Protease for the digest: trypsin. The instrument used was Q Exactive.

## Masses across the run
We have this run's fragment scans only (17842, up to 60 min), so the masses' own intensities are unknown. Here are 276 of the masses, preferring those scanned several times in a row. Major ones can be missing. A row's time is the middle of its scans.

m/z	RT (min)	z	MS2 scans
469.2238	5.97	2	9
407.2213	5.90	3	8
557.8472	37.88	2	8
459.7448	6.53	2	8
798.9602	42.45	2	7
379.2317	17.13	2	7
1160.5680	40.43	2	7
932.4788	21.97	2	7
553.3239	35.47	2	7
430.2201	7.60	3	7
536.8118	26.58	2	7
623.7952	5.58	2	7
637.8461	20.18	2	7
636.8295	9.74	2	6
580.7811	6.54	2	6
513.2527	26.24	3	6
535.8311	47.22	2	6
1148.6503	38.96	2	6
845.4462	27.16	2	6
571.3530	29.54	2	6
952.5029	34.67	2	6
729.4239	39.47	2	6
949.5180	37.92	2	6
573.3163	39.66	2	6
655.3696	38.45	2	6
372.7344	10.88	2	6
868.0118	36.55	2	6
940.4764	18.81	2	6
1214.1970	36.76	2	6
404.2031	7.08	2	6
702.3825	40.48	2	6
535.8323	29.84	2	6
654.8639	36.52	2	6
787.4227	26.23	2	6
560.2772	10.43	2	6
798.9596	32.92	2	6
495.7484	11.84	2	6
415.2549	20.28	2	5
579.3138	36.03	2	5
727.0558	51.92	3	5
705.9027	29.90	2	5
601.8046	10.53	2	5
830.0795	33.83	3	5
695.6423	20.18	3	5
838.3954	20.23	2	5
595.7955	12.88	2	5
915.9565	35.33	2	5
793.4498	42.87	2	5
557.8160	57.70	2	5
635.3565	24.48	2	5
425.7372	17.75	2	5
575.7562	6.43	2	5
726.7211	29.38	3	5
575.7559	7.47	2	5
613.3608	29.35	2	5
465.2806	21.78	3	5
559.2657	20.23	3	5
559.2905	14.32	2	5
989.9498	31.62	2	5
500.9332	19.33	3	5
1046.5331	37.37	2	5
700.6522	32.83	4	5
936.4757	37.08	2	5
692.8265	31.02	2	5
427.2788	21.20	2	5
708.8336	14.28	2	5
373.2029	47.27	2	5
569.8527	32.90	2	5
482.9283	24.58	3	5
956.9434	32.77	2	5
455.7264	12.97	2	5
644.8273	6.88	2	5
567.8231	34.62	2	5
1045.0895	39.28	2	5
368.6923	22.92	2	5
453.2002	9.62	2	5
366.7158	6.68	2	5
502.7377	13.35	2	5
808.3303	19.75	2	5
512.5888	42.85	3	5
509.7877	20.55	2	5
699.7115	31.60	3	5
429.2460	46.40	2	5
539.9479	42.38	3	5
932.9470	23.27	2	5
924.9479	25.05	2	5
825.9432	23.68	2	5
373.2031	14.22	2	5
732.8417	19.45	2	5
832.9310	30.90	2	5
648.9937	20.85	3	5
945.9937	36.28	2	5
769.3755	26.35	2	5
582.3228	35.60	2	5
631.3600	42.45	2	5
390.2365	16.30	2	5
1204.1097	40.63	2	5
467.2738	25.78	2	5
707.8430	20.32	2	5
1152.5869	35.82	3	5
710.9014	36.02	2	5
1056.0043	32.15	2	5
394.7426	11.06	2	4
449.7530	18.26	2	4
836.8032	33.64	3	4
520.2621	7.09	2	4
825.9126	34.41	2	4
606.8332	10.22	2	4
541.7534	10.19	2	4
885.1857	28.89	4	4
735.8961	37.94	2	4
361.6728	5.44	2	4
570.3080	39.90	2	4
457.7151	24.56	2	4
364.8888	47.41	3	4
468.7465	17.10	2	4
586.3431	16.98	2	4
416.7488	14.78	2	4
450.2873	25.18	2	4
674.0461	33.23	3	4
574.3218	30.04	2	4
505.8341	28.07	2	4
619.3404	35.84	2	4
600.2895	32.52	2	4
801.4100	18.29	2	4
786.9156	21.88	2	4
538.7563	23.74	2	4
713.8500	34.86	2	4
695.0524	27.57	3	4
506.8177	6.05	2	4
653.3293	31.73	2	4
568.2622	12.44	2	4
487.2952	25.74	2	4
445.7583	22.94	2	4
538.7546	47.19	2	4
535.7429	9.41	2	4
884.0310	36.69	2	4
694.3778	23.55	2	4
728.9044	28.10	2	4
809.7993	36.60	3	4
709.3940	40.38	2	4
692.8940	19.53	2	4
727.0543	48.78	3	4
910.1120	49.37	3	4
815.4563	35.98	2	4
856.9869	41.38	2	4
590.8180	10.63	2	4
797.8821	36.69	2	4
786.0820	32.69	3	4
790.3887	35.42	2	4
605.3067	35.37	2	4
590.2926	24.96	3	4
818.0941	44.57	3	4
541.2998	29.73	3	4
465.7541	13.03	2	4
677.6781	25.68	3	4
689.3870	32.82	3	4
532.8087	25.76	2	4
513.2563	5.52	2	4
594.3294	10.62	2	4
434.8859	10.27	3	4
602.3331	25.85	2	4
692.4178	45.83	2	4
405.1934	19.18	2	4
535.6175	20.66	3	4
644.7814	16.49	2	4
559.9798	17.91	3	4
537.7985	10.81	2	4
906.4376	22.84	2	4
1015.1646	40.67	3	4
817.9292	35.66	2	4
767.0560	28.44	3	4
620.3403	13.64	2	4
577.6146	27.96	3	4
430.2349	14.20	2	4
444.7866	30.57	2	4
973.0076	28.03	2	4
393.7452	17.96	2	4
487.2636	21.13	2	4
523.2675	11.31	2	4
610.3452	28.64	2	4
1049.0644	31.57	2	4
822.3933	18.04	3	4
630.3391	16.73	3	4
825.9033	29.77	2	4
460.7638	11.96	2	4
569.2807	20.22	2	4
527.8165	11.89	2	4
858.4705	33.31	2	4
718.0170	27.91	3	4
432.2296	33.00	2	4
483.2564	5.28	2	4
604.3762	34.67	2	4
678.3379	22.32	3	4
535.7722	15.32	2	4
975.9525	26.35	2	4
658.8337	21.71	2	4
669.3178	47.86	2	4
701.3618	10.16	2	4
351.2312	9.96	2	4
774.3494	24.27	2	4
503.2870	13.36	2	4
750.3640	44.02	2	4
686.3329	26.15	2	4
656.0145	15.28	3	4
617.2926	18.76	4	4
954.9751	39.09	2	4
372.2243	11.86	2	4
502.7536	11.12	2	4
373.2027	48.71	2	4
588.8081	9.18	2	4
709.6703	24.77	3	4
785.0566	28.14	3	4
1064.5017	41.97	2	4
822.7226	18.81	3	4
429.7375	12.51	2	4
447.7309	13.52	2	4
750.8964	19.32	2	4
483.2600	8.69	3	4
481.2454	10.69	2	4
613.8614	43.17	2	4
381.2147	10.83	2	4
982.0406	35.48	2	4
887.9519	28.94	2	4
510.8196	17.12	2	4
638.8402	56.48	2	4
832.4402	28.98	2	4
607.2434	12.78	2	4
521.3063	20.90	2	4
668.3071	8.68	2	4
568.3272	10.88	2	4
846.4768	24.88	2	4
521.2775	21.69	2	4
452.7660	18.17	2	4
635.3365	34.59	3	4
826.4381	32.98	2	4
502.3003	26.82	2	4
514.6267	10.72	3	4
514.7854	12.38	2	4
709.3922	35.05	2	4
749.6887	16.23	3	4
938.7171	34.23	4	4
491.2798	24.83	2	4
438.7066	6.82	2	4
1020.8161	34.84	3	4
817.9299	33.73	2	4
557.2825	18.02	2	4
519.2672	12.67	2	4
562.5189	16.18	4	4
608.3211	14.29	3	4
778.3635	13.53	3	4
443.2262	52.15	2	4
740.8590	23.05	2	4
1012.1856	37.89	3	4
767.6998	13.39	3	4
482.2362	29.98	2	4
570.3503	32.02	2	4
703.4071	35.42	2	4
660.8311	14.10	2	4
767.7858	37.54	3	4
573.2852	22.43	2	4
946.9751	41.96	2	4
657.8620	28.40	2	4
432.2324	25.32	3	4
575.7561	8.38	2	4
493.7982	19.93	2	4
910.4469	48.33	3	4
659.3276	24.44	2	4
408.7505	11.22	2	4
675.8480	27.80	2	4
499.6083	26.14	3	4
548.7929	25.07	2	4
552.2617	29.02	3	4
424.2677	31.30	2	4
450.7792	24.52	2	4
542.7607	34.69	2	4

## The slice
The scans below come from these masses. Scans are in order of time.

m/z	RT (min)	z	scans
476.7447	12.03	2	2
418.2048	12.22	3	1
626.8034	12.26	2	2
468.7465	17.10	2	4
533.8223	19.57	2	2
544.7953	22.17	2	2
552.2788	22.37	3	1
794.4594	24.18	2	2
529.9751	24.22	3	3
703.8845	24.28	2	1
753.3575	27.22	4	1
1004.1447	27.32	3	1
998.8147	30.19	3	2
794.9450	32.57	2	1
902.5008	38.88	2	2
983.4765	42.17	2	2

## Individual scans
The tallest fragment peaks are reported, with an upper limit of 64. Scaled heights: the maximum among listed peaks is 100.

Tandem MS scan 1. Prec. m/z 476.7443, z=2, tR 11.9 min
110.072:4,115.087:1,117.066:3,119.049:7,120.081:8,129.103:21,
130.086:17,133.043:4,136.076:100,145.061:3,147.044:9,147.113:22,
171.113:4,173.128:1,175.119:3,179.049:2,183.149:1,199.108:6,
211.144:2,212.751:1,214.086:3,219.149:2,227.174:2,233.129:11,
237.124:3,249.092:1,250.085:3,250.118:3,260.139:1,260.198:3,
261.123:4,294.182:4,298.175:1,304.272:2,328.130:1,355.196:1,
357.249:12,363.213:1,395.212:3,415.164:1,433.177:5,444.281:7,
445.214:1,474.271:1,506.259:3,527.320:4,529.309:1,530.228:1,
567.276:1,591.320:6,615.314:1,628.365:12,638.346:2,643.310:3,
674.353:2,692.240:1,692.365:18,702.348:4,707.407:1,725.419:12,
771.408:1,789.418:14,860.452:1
Ranking:
1. YPTM(ox)SPLK, 99%
Annotated peaks: 136.076 imm. Y; 147.113 y1; 129.103 y1-H2O; 692.365 y6; 130.086 y1-NH3; 789.418 y7; 357.249 y3; 725.419 y7-CH4SO; 628.365 y6-CH4SO; 233.129 a2; 444.281 y4; 591.320 y5; 199.108 internal PT; 433.177 internal PTM(ox)S; 171.113 internal PT-CO; 527.320 y5-CH4SO; 261.123 b2; 260.198 y2; 395.212 y7++; 643.310 internal PTM(ox)SPL; 674.353 y6-H2O; 211.144 internal PL; 363.213 y7-CH4SO++; 445.214 internal M(ox)SPL; 530.228 internal PTM(ox)SP; 298.175 internal SPL; 183.149 internal PL-CO; 771.408 y7-H2O; 249.092 internal TM(ox)

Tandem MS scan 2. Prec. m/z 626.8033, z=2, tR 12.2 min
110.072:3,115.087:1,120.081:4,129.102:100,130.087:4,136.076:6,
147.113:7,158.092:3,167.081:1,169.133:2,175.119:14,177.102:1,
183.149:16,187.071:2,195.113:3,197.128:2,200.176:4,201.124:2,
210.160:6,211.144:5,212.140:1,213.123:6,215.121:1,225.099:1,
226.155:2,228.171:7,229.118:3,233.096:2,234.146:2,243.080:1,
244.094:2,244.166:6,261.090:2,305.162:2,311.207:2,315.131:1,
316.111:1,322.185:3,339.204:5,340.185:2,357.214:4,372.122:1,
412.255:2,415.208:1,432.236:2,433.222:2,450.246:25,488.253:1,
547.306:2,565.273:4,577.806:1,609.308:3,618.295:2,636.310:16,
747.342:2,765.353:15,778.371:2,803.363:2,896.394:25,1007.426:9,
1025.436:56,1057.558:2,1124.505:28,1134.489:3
Ranking:
1. KVEMEADQFR, 99%
Annotated peaks: 1025.436 y8; 1124.505 y9; 896.394 y7; 450.246 y3; 636.310 y5; 765.353 y6; 175.119 y1; 1007.426 y8-H2O; 228.171 b2; 210.160 b2-H2O; 339.204 b3-H2O; 211.144 b2-NH3; 565.273 y4; 120.081 imm. F; 200.176 a2; 357.214 b3; 322.185 y2; 158.092 y1-NH3; 229.118 internal VE; 340.185 b3-NH3; 201.124 internal VE-CO; 433.222 y3-NH3; 261.090 internal EM; 305.162 y2-NH3; 187.071 internal AD; 618.295 precursor-NH3++; 803.363 b7; 747.342 y6-H2O; 244.094 internal DQ; 432.236 y3-H2O; 233.096 internal EM-CO; 315.131 internal ADQ; 243.080 internal EM-H2O; 488.253 b4

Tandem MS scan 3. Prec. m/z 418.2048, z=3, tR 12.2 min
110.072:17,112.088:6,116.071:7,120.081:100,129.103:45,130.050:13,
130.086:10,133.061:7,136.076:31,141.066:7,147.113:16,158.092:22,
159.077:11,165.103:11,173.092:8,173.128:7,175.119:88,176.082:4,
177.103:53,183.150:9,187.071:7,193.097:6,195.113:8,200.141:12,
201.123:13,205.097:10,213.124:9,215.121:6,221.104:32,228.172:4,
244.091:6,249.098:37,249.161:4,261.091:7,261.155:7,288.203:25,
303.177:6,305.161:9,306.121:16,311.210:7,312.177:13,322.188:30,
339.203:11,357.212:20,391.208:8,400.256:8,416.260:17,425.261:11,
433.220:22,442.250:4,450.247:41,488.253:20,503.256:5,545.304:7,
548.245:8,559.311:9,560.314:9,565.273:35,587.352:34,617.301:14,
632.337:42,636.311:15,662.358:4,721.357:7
Same neutral mass as scan 2, at another charge and at about the same time. The peaks in common include scan 2's b2, b3, b4, y1, y2, y3, y4 and y5.
Ranking:
1. KVEMEADQFR, 99%
Annotated peaks: 120.081 imm. F; 175.119 y1; 450.247 y3; 565.273 y4; 322.188 y2; 158.092 y1-NH3; 433.220 y3-NH3; 488.253 b4; 357.212 b3; 636.311 y5; 617.301 b5; 339.203 b3-H2O; 305.161 y2-NH3; 548.245 y4-NH3; 112.088 imm. R-NH3; 228.172 b2

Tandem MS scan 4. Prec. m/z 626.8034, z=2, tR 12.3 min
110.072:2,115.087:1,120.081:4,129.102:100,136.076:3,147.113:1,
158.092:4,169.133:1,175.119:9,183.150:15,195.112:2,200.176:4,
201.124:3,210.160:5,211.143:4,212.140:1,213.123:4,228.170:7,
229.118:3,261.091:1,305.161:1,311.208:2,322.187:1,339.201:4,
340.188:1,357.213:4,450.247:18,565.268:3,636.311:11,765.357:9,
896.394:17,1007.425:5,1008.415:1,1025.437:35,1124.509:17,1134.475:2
Same precursor as scan 2 and at about the same time. Shared peaks include scan 2's y2, y3, y4, y5, y6, y7, y8 and y9.
Ranking:
1. KVEMEADQFR, 99%
Annotated peaks: 1025.437 y8; 450.247 y3; 1124.509 y9; 896.394 y7; 636.311 y5; 175.119 y1; 765.357 y6; 228.170 b2; 1007.425 y8-H2O; 210.160 b2-H2O; 211.143 b2-NH3; 200.176 a2; 357.213 b3; 120.081 imm. F; 339.201 b3-H2O; 158.092 y1-NH3; 565.268 y4; 229.118 internal VE; 201.124 internal VE-CO; 261.091 internal EM; 322.187 y2; 340.188 b3-NH3; 1008.415 y8-NH3; 305.161 y2-NH3

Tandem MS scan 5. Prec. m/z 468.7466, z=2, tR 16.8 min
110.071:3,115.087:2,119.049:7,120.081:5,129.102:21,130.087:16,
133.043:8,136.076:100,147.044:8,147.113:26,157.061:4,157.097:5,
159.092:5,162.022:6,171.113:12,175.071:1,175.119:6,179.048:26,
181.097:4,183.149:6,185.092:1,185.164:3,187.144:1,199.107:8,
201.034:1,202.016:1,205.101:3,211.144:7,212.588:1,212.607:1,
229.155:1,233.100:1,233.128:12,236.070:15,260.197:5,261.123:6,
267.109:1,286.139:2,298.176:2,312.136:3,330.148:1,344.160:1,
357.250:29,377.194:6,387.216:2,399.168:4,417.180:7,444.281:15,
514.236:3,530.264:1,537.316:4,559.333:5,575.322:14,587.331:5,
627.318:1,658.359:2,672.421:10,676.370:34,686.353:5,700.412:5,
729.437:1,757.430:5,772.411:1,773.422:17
Relative to scan 1, the neutral mass is about 16.00 Da lighter. The peaks in common include scan 1's b2, y1, y2, y3 and y4. Shifted by that mass, divided by the ion's charge: scan 1's y5 to 575.322, y6 to 676.370, y7 to 773.422, y7++ to 387.216.
Ranking:
1. YPTMSPLK, 99%
Annotated peaks: 136.076 imm. Y; 676.370 y6; 357.250 y3; 147.113 y1; 129.102 y1-H2O; 773.422 y7; 130.087 y1-NH3; 444.281 y4; 575.322 y5; 233.128 a2; 171.113 internal PT-CO; 199.107 internal PT; 211.144 internal PL; 417.180 internal PTMS; 261.123 b2; 183.149 internal PL-CO; 260.197 y2; 157.097 internal SP-CO; 181.097 internal PT-H2O; 312.136 internal PTM-H2O; 514.236 internal PTMSP; 298.176 internal SPL; 387.216 y7++; 658.359 y6-H2O; 330.148 internal PTM; 627.318 internal PTMSPL; 185.092 internal SP; 344.160 b3-H2O

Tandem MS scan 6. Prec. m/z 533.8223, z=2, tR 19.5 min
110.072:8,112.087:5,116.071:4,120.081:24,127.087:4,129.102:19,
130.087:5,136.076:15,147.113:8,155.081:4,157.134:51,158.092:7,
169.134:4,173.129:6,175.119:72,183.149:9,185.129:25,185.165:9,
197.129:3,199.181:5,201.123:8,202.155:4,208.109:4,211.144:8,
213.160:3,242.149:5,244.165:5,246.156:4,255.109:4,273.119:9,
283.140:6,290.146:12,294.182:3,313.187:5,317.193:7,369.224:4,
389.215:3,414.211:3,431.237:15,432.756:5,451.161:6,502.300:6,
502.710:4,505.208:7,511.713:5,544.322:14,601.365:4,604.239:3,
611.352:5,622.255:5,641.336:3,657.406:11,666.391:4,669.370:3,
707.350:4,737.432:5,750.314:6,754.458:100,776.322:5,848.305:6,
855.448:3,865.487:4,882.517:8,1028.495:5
Ranking:
1. ALQPLLNAAR, 99%
Annotated peaks: 754.458 y7; 175.119 y1; 157.134 a2; 185.129 b2; 431.237 y4; 544.322 y5; 657.406 y6; 183.149 internal PL-CO; 211.144 internal PL; 882.517 y8; 158.092 y1-NH3; 317.193 y3; 242.149 internal LQ; 313.187 b3; 737.432 y7-NH3; 112.087 imm. R-NH3; 865.487 y8-NH3; 246.156 y2; 414.211 y4-NH3

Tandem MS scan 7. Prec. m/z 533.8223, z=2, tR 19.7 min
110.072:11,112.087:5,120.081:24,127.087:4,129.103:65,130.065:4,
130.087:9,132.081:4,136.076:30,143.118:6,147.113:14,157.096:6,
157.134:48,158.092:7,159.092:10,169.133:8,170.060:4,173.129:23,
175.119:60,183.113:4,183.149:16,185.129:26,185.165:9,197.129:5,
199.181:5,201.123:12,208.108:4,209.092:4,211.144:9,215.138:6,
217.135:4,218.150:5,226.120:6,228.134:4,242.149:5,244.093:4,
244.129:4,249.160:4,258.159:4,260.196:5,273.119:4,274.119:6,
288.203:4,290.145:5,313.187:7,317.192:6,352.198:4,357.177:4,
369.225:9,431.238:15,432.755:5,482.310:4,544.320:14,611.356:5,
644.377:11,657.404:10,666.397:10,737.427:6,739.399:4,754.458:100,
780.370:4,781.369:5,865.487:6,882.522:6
The same precursor as scan 6 and at about the same time. The peaks in common include scan 6's b3, y1, y3, y4, y5, y6, y7 and y8.
Ranking:
1. ALQPLLNAAR, 99%
Annotated peaks: 754.458 y7; 175.119 y1; 157.134 a2; 185.129 b2; 183.149 internal PL-CO; 431.238 y4; 544.320 y5; 657.404 y6; 211.144 internal PL; 158.092 y1-NH3; 313.187 b3; 226.120 internal QP; 737.427 y7-NH3; 865.487 y8-NH3; 882.522 y8; 317.192 y3; 242.149 internal LQ; 112.087 imm. R-NH3; 228.134 internal LN

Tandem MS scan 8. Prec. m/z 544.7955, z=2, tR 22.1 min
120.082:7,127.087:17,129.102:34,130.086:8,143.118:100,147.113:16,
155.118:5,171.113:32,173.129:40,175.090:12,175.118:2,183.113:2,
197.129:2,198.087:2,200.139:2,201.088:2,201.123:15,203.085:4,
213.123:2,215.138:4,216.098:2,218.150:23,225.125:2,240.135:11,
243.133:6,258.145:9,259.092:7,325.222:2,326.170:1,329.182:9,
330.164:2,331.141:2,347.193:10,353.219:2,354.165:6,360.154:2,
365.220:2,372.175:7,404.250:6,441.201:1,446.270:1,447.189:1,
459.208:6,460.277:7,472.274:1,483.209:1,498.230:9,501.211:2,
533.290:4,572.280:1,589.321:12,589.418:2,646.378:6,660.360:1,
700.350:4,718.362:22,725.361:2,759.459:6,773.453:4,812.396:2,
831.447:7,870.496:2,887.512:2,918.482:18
Ranking:
1. GLSLEEIEAK, 99%
Annotated peaks: 143.118 a2; 129.102 y1-H2O; 171.113 b2; 218.150 y2; 718.362 y6; 918.482 y8; 147.113 y1; 201.123 y2-NH3; 589.321 y5; 240.135 b3-H2O; 347.193 y3; 329.182 y3-H2O; 258.145 b3; 130.086 y1-NH3; 831.447 y7; 460.277 y4; 372.175 internal LEE; 259.092 internal EE; 243.133 internal LE; 354.165 internal LEE-H2O; 459.208 internal SLEE; 700.350 y6-H2O; 215.138 internal LE-CO; 330.164 y3-NH3; 200.139 y2-H2O; 353.219 b4-H2O; 201.088 internal EA; 225.125 internal LE-H2O

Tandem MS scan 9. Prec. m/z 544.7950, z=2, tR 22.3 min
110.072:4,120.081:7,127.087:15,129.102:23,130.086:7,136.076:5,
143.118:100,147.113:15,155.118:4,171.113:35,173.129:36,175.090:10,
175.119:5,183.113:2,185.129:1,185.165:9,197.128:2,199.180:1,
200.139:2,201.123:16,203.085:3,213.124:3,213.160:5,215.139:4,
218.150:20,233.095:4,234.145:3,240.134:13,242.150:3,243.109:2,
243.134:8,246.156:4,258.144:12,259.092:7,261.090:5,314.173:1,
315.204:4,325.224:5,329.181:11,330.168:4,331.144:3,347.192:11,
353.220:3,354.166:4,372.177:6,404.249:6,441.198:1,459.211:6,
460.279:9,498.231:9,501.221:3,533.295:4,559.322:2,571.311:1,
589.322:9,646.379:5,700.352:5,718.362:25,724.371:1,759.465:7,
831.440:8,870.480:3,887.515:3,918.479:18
Same precursor as scan 8 and at about the same time. Recurring here: that scan's y1, y2, y3, y4, y5, y6, y7 and y8.
Ranking:
1. GLSLEEIEAK, 99%
Annotated peaks: 143.118 a2; 171.113 b2; 718.362 y6; 129.102 y1-H2O; 218.150 y2; 918.479 y8; 201.123 y2-NH3; 147.113 y1; 240.134 b3-H2O; 258.144 b3; 347.192 y3; 329.181 y3-H2O; 460.279 y4; 589.322 y5; 243.134 internal LE; 831.440 y7; 130.086 y1-NH3; 259.092 internal EE; 372.177 internal LEE; 459.211 internal SLEE; 700.352 y6-H2O; 354.166 internal LEE-H2O; 330.168 y3-NH3; 215.139 internal LE-CO; 353.220 b4-H2O; 501.221 internal EEIE; 200.139 y2-H2O; 314.173 internal IEA; 571.311 y5-H2O

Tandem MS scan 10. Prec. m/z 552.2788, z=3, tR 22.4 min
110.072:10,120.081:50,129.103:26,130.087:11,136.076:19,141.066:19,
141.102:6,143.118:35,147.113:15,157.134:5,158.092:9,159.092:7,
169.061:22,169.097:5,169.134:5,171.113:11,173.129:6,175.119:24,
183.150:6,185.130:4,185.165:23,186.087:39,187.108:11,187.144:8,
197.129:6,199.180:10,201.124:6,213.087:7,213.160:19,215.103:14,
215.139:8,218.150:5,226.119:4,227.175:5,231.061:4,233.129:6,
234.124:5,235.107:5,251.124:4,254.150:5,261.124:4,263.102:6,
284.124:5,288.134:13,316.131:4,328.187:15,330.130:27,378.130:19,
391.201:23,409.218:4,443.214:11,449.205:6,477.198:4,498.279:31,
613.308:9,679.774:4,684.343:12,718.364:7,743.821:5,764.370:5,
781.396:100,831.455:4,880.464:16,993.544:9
Ranking:
1. ANFDDVLVPADHVSR, 99%
Annotated peaks: 781.396 y7; 120.081 imm. F; 186.087 b2; 498.279 y4; 330.130 internal DDV; 175.119 y1; 391.201 y7++; 185.165 internal VL-CO; 169.061 b2-NH3; 213.160 internal VL; 378.130 internal FDD; 880.464 y8; 328.187 internal DVL; 215.103 internal DV; 684.343 y6; 443.214 internal DDVL; 187.108 internal VS; 110.072 imm. H; 158.092 a2; 993.544 y9; 613.308 y5; 141.102 internal PA-CO; 263.102 internal FD; 197.129 internal VP; 169.097 internal PA; 235.107 internal FD-CO; 764.370 y7-NH3; 284.124 internal PAD; 169.134 internal VP-CO; 231.061 internal DD; 477.198 internal FDDV; 316.131 b3-NH3

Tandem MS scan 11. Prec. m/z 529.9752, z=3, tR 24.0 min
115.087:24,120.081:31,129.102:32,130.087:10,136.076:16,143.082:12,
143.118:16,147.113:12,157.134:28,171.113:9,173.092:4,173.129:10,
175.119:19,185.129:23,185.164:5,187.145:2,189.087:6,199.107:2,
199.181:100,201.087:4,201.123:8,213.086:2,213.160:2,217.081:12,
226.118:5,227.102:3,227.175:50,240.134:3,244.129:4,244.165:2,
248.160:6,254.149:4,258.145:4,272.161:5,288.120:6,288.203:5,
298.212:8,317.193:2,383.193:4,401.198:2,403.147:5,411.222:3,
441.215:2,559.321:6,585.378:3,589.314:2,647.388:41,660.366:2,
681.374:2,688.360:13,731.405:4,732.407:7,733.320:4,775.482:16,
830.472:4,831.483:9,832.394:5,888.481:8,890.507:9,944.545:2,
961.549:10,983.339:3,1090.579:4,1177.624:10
Ranking: unassigned

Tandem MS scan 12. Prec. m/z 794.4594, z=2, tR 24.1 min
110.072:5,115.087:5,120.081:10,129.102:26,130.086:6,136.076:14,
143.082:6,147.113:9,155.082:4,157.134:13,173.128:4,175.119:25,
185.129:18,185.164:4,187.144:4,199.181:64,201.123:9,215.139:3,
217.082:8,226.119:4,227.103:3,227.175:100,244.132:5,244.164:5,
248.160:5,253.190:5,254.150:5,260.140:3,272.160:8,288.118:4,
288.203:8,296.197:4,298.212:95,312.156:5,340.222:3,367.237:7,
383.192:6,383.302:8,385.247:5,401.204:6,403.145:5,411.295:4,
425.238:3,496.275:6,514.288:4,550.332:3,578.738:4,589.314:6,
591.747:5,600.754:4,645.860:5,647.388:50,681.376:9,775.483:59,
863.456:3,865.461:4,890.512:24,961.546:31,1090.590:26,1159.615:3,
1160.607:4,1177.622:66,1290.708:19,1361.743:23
Ranking: no reliable match

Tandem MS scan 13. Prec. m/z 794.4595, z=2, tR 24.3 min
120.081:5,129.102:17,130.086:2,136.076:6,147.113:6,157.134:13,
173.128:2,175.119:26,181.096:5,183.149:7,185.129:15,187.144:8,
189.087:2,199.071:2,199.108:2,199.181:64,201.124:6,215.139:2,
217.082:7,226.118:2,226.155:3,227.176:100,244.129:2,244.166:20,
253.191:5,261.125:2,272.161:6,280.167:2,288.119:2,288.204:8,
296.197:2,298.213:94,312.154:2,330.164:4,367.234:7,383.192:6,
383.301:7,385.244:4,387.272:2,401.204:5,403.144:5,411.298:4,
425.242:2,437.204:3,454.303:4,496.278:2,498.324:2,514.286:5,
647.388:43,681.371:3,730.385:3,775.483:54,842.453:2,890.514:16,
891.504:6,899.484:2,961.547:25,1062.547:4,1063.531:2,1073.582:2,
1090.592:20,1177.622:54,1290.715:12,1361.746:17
Ranking: not identified

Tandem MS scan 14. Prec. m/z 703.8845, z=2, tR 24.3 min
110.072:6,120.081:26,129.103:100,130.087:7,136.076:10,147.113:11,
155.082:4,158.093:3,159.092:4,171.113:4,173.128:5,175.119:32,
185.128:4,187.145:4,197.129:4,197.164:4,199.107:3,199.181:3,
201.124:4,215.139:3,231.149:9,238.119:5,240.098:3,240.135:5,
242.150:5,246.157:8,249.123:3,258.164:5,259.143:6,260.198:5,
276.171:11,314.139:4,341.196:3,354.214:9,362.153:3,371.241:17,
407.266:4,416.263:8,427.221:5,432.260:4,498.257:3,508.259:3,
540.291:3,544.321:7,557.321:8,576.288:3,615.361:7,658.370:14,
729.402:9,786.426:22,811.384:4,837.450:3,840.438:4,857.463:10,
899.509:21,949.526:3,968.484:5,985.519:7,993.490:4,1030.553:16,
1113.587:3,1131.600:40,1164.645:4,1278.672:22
Ranking: unassigned

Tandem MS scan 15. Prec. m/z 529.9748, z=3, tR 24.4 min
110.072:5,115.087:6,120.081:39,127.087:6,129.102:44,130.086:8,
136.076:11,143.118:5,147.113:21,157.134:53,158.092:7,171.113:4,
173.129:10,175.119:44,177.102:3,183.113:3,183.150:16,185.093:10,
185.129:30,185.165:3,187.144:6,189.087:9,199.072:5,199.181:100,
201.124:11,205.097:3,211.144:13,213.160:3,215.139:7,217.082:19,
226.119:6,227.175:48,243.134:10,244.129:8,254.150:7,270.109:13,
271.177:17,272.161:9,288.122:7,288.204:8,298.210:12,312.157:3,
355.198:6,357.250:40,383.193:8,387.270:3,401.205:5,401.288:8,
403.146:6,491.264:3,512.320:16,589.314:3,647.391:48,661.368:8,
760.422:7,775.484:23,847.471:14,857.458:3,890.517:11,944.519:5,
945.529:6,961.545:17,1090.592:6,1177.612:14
Ranking: not identified

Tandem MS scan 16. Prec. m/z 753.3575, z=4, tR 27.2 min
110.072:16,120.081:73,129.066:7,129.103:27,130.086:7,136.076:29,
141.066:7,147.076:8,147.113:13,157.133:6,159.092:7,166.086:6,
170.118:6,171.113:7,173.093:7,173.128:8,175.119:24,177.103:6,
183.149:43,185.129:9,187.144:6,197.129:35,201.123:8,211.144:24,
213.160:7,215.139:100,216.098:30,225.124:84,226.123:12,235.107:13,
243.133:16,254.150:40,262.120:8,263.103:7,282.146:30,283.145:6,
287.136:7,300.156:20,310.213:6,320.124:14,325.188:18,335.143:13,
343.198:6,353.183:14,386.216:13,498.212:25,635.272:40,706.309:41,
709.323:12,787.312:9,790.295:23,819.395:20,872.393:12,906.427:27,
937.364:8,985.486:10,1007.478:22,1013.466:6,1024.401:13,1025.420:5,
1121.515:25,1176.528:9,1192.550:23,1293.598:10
Ranking:
1. ELGAPIVM(ox)HDYLTGGFTANTSLAHYC(cam)R, 98%
Annotated peaks: 215.139 a2; 225.124 b2-H2O; 120.081 imm. F; 183.149 internal PI-CO; 706.309 y5; 635.272 y4; 282.146 b3-H2O; 216.098 internal NT; 136.076 imm. Y; 906.427 y7; 498.212 y3; 1121.515 y9; 175.119 y1; 211.144 internal PI; 1192.550 y10; 1007.478 y8; 300.156 b3; 819.395 y6; 243.133 b2; 110.072 imm. H; 353.183 b4-H2O; 1293.598 y11; 185.129 internal LA; 262.120 internal GGF; 173.128 internal SL-CO; 201.123 internal SL; 287.136 internal TAN; 173.093 internal TA; 129.066 internal GA; 171.113 internal LG; 213.160 internal IV; 157.133 internal LA-CO; 310.213 internal PIV

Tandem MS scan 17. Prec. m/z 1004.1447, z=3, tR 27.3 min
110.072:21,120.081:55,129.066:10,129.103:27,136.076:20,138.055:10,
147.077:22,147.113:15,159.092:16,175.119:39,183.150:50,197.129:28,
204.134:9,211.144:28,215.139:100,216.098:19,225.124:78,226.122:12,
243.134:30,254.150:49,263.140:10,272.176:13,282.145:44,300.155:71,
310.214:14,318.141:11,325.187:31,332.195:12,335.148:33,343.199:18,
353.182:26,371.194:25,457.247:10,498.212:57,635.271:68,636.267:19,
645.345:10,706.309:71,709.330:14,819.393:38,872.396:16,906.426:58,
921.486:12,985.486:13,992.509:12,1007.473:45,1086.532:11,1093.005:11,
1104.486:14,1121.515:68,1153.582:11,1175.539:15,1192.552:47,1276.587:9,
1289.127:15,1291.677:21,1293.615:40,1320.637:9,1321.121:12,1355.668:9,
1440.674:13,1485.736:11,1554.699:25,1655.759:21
The same neutral mass as scan 16, at another charge and at about the same time. Recurring here: scan 16's y3, y4, y5, y6, y7, y8, y9 and y10.
Ranking:
1. ELGAPIVM(ox)HDYLTGGFTANTSLAHYC(cam)R, 98%
Annotated peaks: 215.139 a2; 225.124 b2-H2O; 706.309 y5; 300.155 b3; 1121.515 y9; 635.271 y4; 906.426 y7; 498.212 y3; 120.081 imm. F; 183.150 internal PI-CO; 1192.552 y10; 1007.473 y8; 282.145 b3-H2O; 175.119 y1; 819.393 y6; 335.148 y2; 243.134 b2; 211.144 internal PI; 353.182 b4-H2O; 371.194 b4; 1554.699 y14; 110.072 imm. H; 1655.759 y15; 136.076 imm. Y; 216.098 internal NT; 343.199 a4; 709.330 internal PIVM(ox)HD; 310.214 internal PIV; 1104.486 y9-NH3; 1440.674 y12; 318.141 y4++; 129.066 internal GA; 457.247 internal PIVM(ox); 1355.668 b12

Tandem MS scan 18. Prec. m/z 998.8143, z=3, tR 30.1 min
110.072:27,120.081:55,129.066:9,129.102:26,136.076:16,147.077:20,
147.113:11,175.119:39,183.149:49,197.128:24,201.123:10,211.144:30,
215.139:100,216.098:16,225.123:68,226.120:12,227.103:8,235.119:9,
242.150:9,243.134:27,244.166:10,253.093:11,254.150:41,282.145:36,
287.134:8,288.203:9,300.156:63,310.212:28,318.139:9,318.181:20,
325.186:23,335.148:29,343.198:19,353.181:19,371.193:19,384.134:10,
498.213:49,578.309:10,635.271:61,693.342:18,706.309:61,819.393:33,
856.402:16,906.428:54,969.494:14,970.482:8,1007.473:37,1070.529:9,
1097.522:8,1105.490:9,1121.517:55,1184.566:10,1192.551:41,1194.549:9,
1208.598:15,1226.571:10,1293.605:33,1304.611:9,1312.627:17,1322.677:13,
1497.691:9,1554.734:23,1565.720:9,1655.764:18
Compared with scan 16, this peptide measures about 15.98 Da lighter. The peaks in common include that scan's y4, y5, y6, y7, y8, y9, y10 and y11.
Ranking:
1. ELGAPIVMHDYLTGGFTANTSLAHYC(cam)R, 99%
Annotated peaks: 215.139 a2; 225.123 b2-H2O; 300.156 b3; 706.309 y5; 635.271 y4; 1121.517 y9; 120.081 imm. F; 906.428 y7; 498.213 y3; 183.149 internal PI-CO; 1192.551 y10; 175.119 y1; 1007.473 y8; 282.145 b3-H2O; 819.393 y6; 1293.605 y11; 211.144 internal PI; 335.148 y2; 310.212 internal PIV; 110.072 imm. H; 243.134 b2; 353.181 b4-H2O; 371.193 b4; 343.198 a4; 1655.764 y15; 693.342 internal PIVMHD; 1312.627 y23++; 136.076 imm. Y; 216.098 internal NT; 226.120 internal GAP; 253.093 internal HD; 578.309 internal PIVMH; 201.123 internal SL; 384.134 internal MHD; 242.150 internal LGA; 129.066 internal GA; 318.139 y4++; 1497.691 y13; 287.134 internal TAN

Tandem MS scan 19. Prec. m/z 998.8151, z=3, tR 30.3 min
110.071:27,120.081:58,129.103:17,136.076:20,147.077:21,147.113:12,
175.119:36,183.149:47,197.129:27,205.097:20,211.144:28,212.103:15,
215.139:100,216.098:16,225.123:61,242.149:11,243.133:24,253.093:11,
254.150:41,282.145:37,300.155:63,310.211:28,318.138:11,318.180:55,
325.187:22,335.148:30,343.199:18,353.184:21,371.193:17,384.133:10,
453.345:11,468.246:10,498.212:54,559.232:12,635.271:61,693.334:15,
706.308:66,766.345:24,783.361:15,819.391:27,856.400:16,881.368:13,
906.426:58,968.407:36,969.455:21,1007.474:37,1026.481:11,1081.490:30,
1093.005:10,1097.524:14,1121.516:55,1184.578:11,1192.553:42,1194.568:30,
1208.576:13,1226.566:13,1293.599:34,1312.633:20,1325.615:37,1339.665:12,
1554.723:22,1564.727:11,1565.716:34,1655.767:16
Same precursor as scan 18 and at about the same time. Recurring here: that scan's y6, y7, y8, y9, y10, y11, y15 and y23++.
Ranking:
1. ELGAPIVMHDYLTGGFTANTSLAHYC(cam)R, 99%
Annotated peaks: 215.139 a2; 706.308 y5; 300.155 b3; 225.123 b2-H2O; 635.271 y4; 120.081 imm. F; 906.426 y7; 1121.516 y9; 498.212 y3; 183.149 internal PI-CO; 1192.553 y10; 1007.474 y8; 282.145 b3-H2O; 175.119 y1; 1293.599 y11; 335.148 y2; 310.211 internal PIV; 211.144 internal PI; 110.071 imm. H; 819.391 y6; 243.133 b2; 1554.723 y14; 353.184 b4-H2O; 205.097 internal GF; 136.076 imm. Y; 1312.633 y23++; 343.199 a4; 371.193 b4; 1655.767 y15; 216.098 internal NT; 693.334 internal PIVMHD; 1208.576 b11-H2O; 1339.665 b12; 318.138 y4++; 242.149 internal LGA; 253.093 internal HD; 384.133 internal MHD; 468.246 b5

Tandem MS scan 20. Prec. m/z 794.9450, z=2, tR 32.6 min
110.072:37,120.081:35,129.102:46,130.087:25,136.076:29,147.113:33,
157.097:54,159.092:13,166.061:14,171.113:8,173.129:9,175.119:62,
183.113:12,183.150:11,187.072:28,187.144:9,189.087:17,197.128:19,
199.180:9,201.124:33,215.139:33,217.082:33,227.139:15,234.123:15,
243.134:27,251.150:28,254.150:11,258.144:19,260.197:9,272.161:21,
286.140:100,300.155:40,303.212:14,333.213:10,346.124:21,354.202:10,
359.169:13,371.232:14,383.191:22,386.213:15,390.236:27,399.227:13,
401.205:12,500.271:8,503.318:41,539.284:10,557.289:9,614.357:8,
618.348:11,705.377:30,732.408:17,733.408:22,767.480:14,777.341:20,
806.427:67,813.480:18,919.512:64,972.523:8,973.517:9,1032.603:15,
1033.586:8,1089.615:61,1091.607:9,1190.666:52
Ranking:
1. VGELTGLLTSDLGSVK, 99%
Annotated peaks: 286.140 b3; 806.427 y8; 919.512 y9; 1089.615 y11; 157.097 b2; 1190.666 y12; 129.102 a2; 503.318 y5; 300.155 internal GEL; 147.113 y1; 215.139 internal LT; 705.377 y7; 187.072 internal GE; 390.236 y4; 243.134 internal EL; 130.087 y1-NH3; 272.161 internal LTG; 258.144 a3; 197.128 internal LT-H2O; 189.087 internal TS; 1032.603 y10; 371.232 a4; 399.227 b4; 401.205 internal GELT; 254.150 internal LTG-H2O; 618.348 y6; 333.213 y3; 539.284 b6-H2O; 187.144 internal LT-CO; 557.289 b6; 171.113 internal GL; 500.271 b5

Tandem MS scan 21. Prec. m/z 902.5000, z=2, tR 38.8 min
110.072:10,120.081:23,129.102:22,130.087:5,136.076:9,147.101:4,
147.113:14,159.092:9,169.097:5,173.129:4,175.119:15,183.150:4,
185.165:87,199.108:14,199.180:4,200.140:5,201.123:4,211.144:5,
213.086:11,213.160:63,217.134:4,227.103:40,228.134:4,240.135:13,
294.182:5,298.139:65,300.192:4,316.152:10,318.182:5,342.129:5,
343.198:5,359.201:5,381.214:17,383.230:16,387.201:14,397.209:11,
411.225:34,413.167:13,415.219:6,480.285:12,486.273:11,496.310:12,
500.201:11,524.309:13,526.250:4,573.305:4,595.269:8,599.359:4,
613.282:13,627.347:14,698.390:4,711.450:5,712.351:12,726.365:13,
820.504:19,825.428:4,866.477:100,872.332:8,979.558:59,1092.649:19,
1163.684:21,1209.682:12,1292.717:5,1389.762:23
Ranking:
1. VLSDPEAILPAAFVSFK, 99%
Annotated peaks: 866.477 y8; 185.165 a2; 298.139 internal PEA; 213.160 b2; 979.558 y9; 227.103 internal PE; 411.225 internal PEAI; 120.081 imm. F; 129.102 y1-H2O; 1163.684 y11; 1092.649 y10; 381.214 y3; 199.108 internal PE-CO; 387.201 internal PAAF; 627.347 y5; 147.113 y1; 240.135 internal PAA; 413.167 internal DPEA; 524.309 internal PEAIL; 480.285 y4; 712.351 b7; 486.273 internal PAAFV; 397.209 b4-H2O; 213.086 internal DP; 316.152 internal LSD; 415.219 b4; 342.129 internal DPE; 211.144 internal LP; 294.182 y2; 130.087 y1-NH3; 318.182 internal AFV; 169.097 internal PA; 1292.717 y12; 825.428 b8; 201.123 internal LS; 183.150 internal LP-CO; 300.192 b3; 573.305 internal PAAFVS; 698.390 y6; 173.129 internal LS-CO

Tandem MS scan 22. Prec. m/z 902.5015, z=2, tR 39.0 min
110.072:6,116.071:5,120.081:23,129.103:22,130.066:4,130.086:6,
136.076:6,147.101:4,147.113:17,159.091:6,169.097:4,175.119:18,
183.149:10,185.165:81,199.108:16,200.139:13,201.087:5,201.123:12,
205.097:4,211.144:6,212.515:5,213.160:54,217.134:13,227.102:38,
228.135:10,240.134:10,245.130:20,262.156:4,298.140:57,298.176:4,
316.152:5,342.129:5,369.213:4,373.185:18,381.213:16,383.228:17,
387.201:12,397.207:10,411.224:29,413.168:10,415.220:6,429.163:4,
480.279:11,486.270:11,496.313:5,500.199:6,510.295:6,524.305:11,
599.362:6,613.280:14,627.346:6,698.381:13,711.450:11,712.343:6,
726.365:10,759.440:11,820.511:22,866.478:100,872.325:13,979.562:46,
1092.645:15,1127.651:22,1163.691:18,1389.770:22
The same precursor as scan 21 and at about the same time. The peaks in common include that scan's y3, y4, y5, y6, y8, y9, y10 and y11.
Ranking:
1. VLSDPEAILPAAFVSFK, 99%
Annotated peaks: 866.478 y8; 185.165 a2; 298.140 internal PEA; 213.160 b2; 979.562 y9; 227.102 internal PE; 411.224 internal PEAI; 120.081 imm. F; 129.103 y1-H2O; 1389.770 y13; 1163.691 y11; 147.113 y1; 381.213 y3; 199.108 internal PE-CO; 1092.645 y10; 698.381 y6; 387.201 internal PAAF; 201.123 internal LS; 486.270 internal PAAFV; 480.279 y4; 524.305 internal PEAIL; 397.207 b4-H2O; 240.134 internal PAA; 413.168 internal DPEA; 183.149 internal LP-CO; 211.144 internal LP; 627.346 y5; 415.220 b4; 130.086 y1-NH3; 712.343 b7; 201.087 internal EA; 342.129 internal DPE; 316.152 internal LSD; 169.097 internal PA; 429.163 internal SDPE

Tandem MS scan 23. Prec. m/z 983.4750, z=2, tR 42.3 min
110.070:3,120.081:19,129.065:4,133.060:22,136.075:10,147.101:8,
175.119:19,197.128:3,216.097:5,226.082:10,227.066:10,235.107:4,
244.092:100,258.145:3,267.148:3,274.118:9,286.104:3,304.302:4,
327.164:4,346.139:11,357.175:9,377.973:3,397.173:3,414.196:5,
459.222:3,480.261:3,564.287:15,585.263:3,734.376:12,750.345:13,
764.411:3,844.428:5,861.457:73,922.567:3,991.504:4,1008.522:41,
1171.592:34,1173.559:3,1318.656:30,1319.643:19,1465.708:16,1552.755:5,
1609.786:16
Ranking:
1. DQIGSFFYFPSINFQR, 99%
Annotated peaks: 244.092 b2; 861.457 y7; 1008.522 y8; 1171.592 y9; 1318.656 y10; 120.081 imm. F; 175.119 y1; 1609.786 y13; 1465.708 y11; 564.287 y4; 227.066 b2-NH3; 226.082 b2-H2O; 136.075 imm. Y; 357.175 b3; 844.428 y7-NH3; 216.097 a2; 414.196 b4; 1552.755 y12; 991.504 y8-NH3; 235.107 internal SF; 764.411 y6; 397.173 b4-NH3; 258.145 internal IGS

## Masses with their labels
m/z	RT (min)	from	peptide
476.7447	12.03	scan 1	YPTM(ox)SPLK
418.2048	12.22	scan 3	KVEMEADQFR
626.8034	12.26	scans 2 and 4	KVEMEADQFR
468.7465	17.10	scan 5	YPTMSPLK
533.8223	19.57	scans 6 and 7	ALQPLLNAAR
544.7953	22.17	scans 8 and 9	GLSLEEIEAK
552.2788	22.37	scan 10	ANFDDVLVPADHVSR
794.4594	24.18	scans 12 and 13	unassigned
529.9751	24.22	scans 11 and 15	unassigned
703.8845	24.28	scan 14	unassigned
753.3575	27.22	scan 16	ELGAPIVM(ox)HDYLTGGFTANTSLAHYC(cam)R
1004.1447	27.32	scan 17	ELGAPIVM(ox)HDYLTGGFTANTSLAHYC(cam)R
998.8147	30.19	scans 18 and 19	ELGAPIVMHDYLTGGFTANTSLAHYC(cam)R
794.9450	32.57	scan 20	VGELTGLLTSDLGSVK
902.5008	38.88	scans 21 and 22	VLSDPEAILPAAFVSFK
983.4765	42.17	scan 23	DQIGSFFYFPSINFQR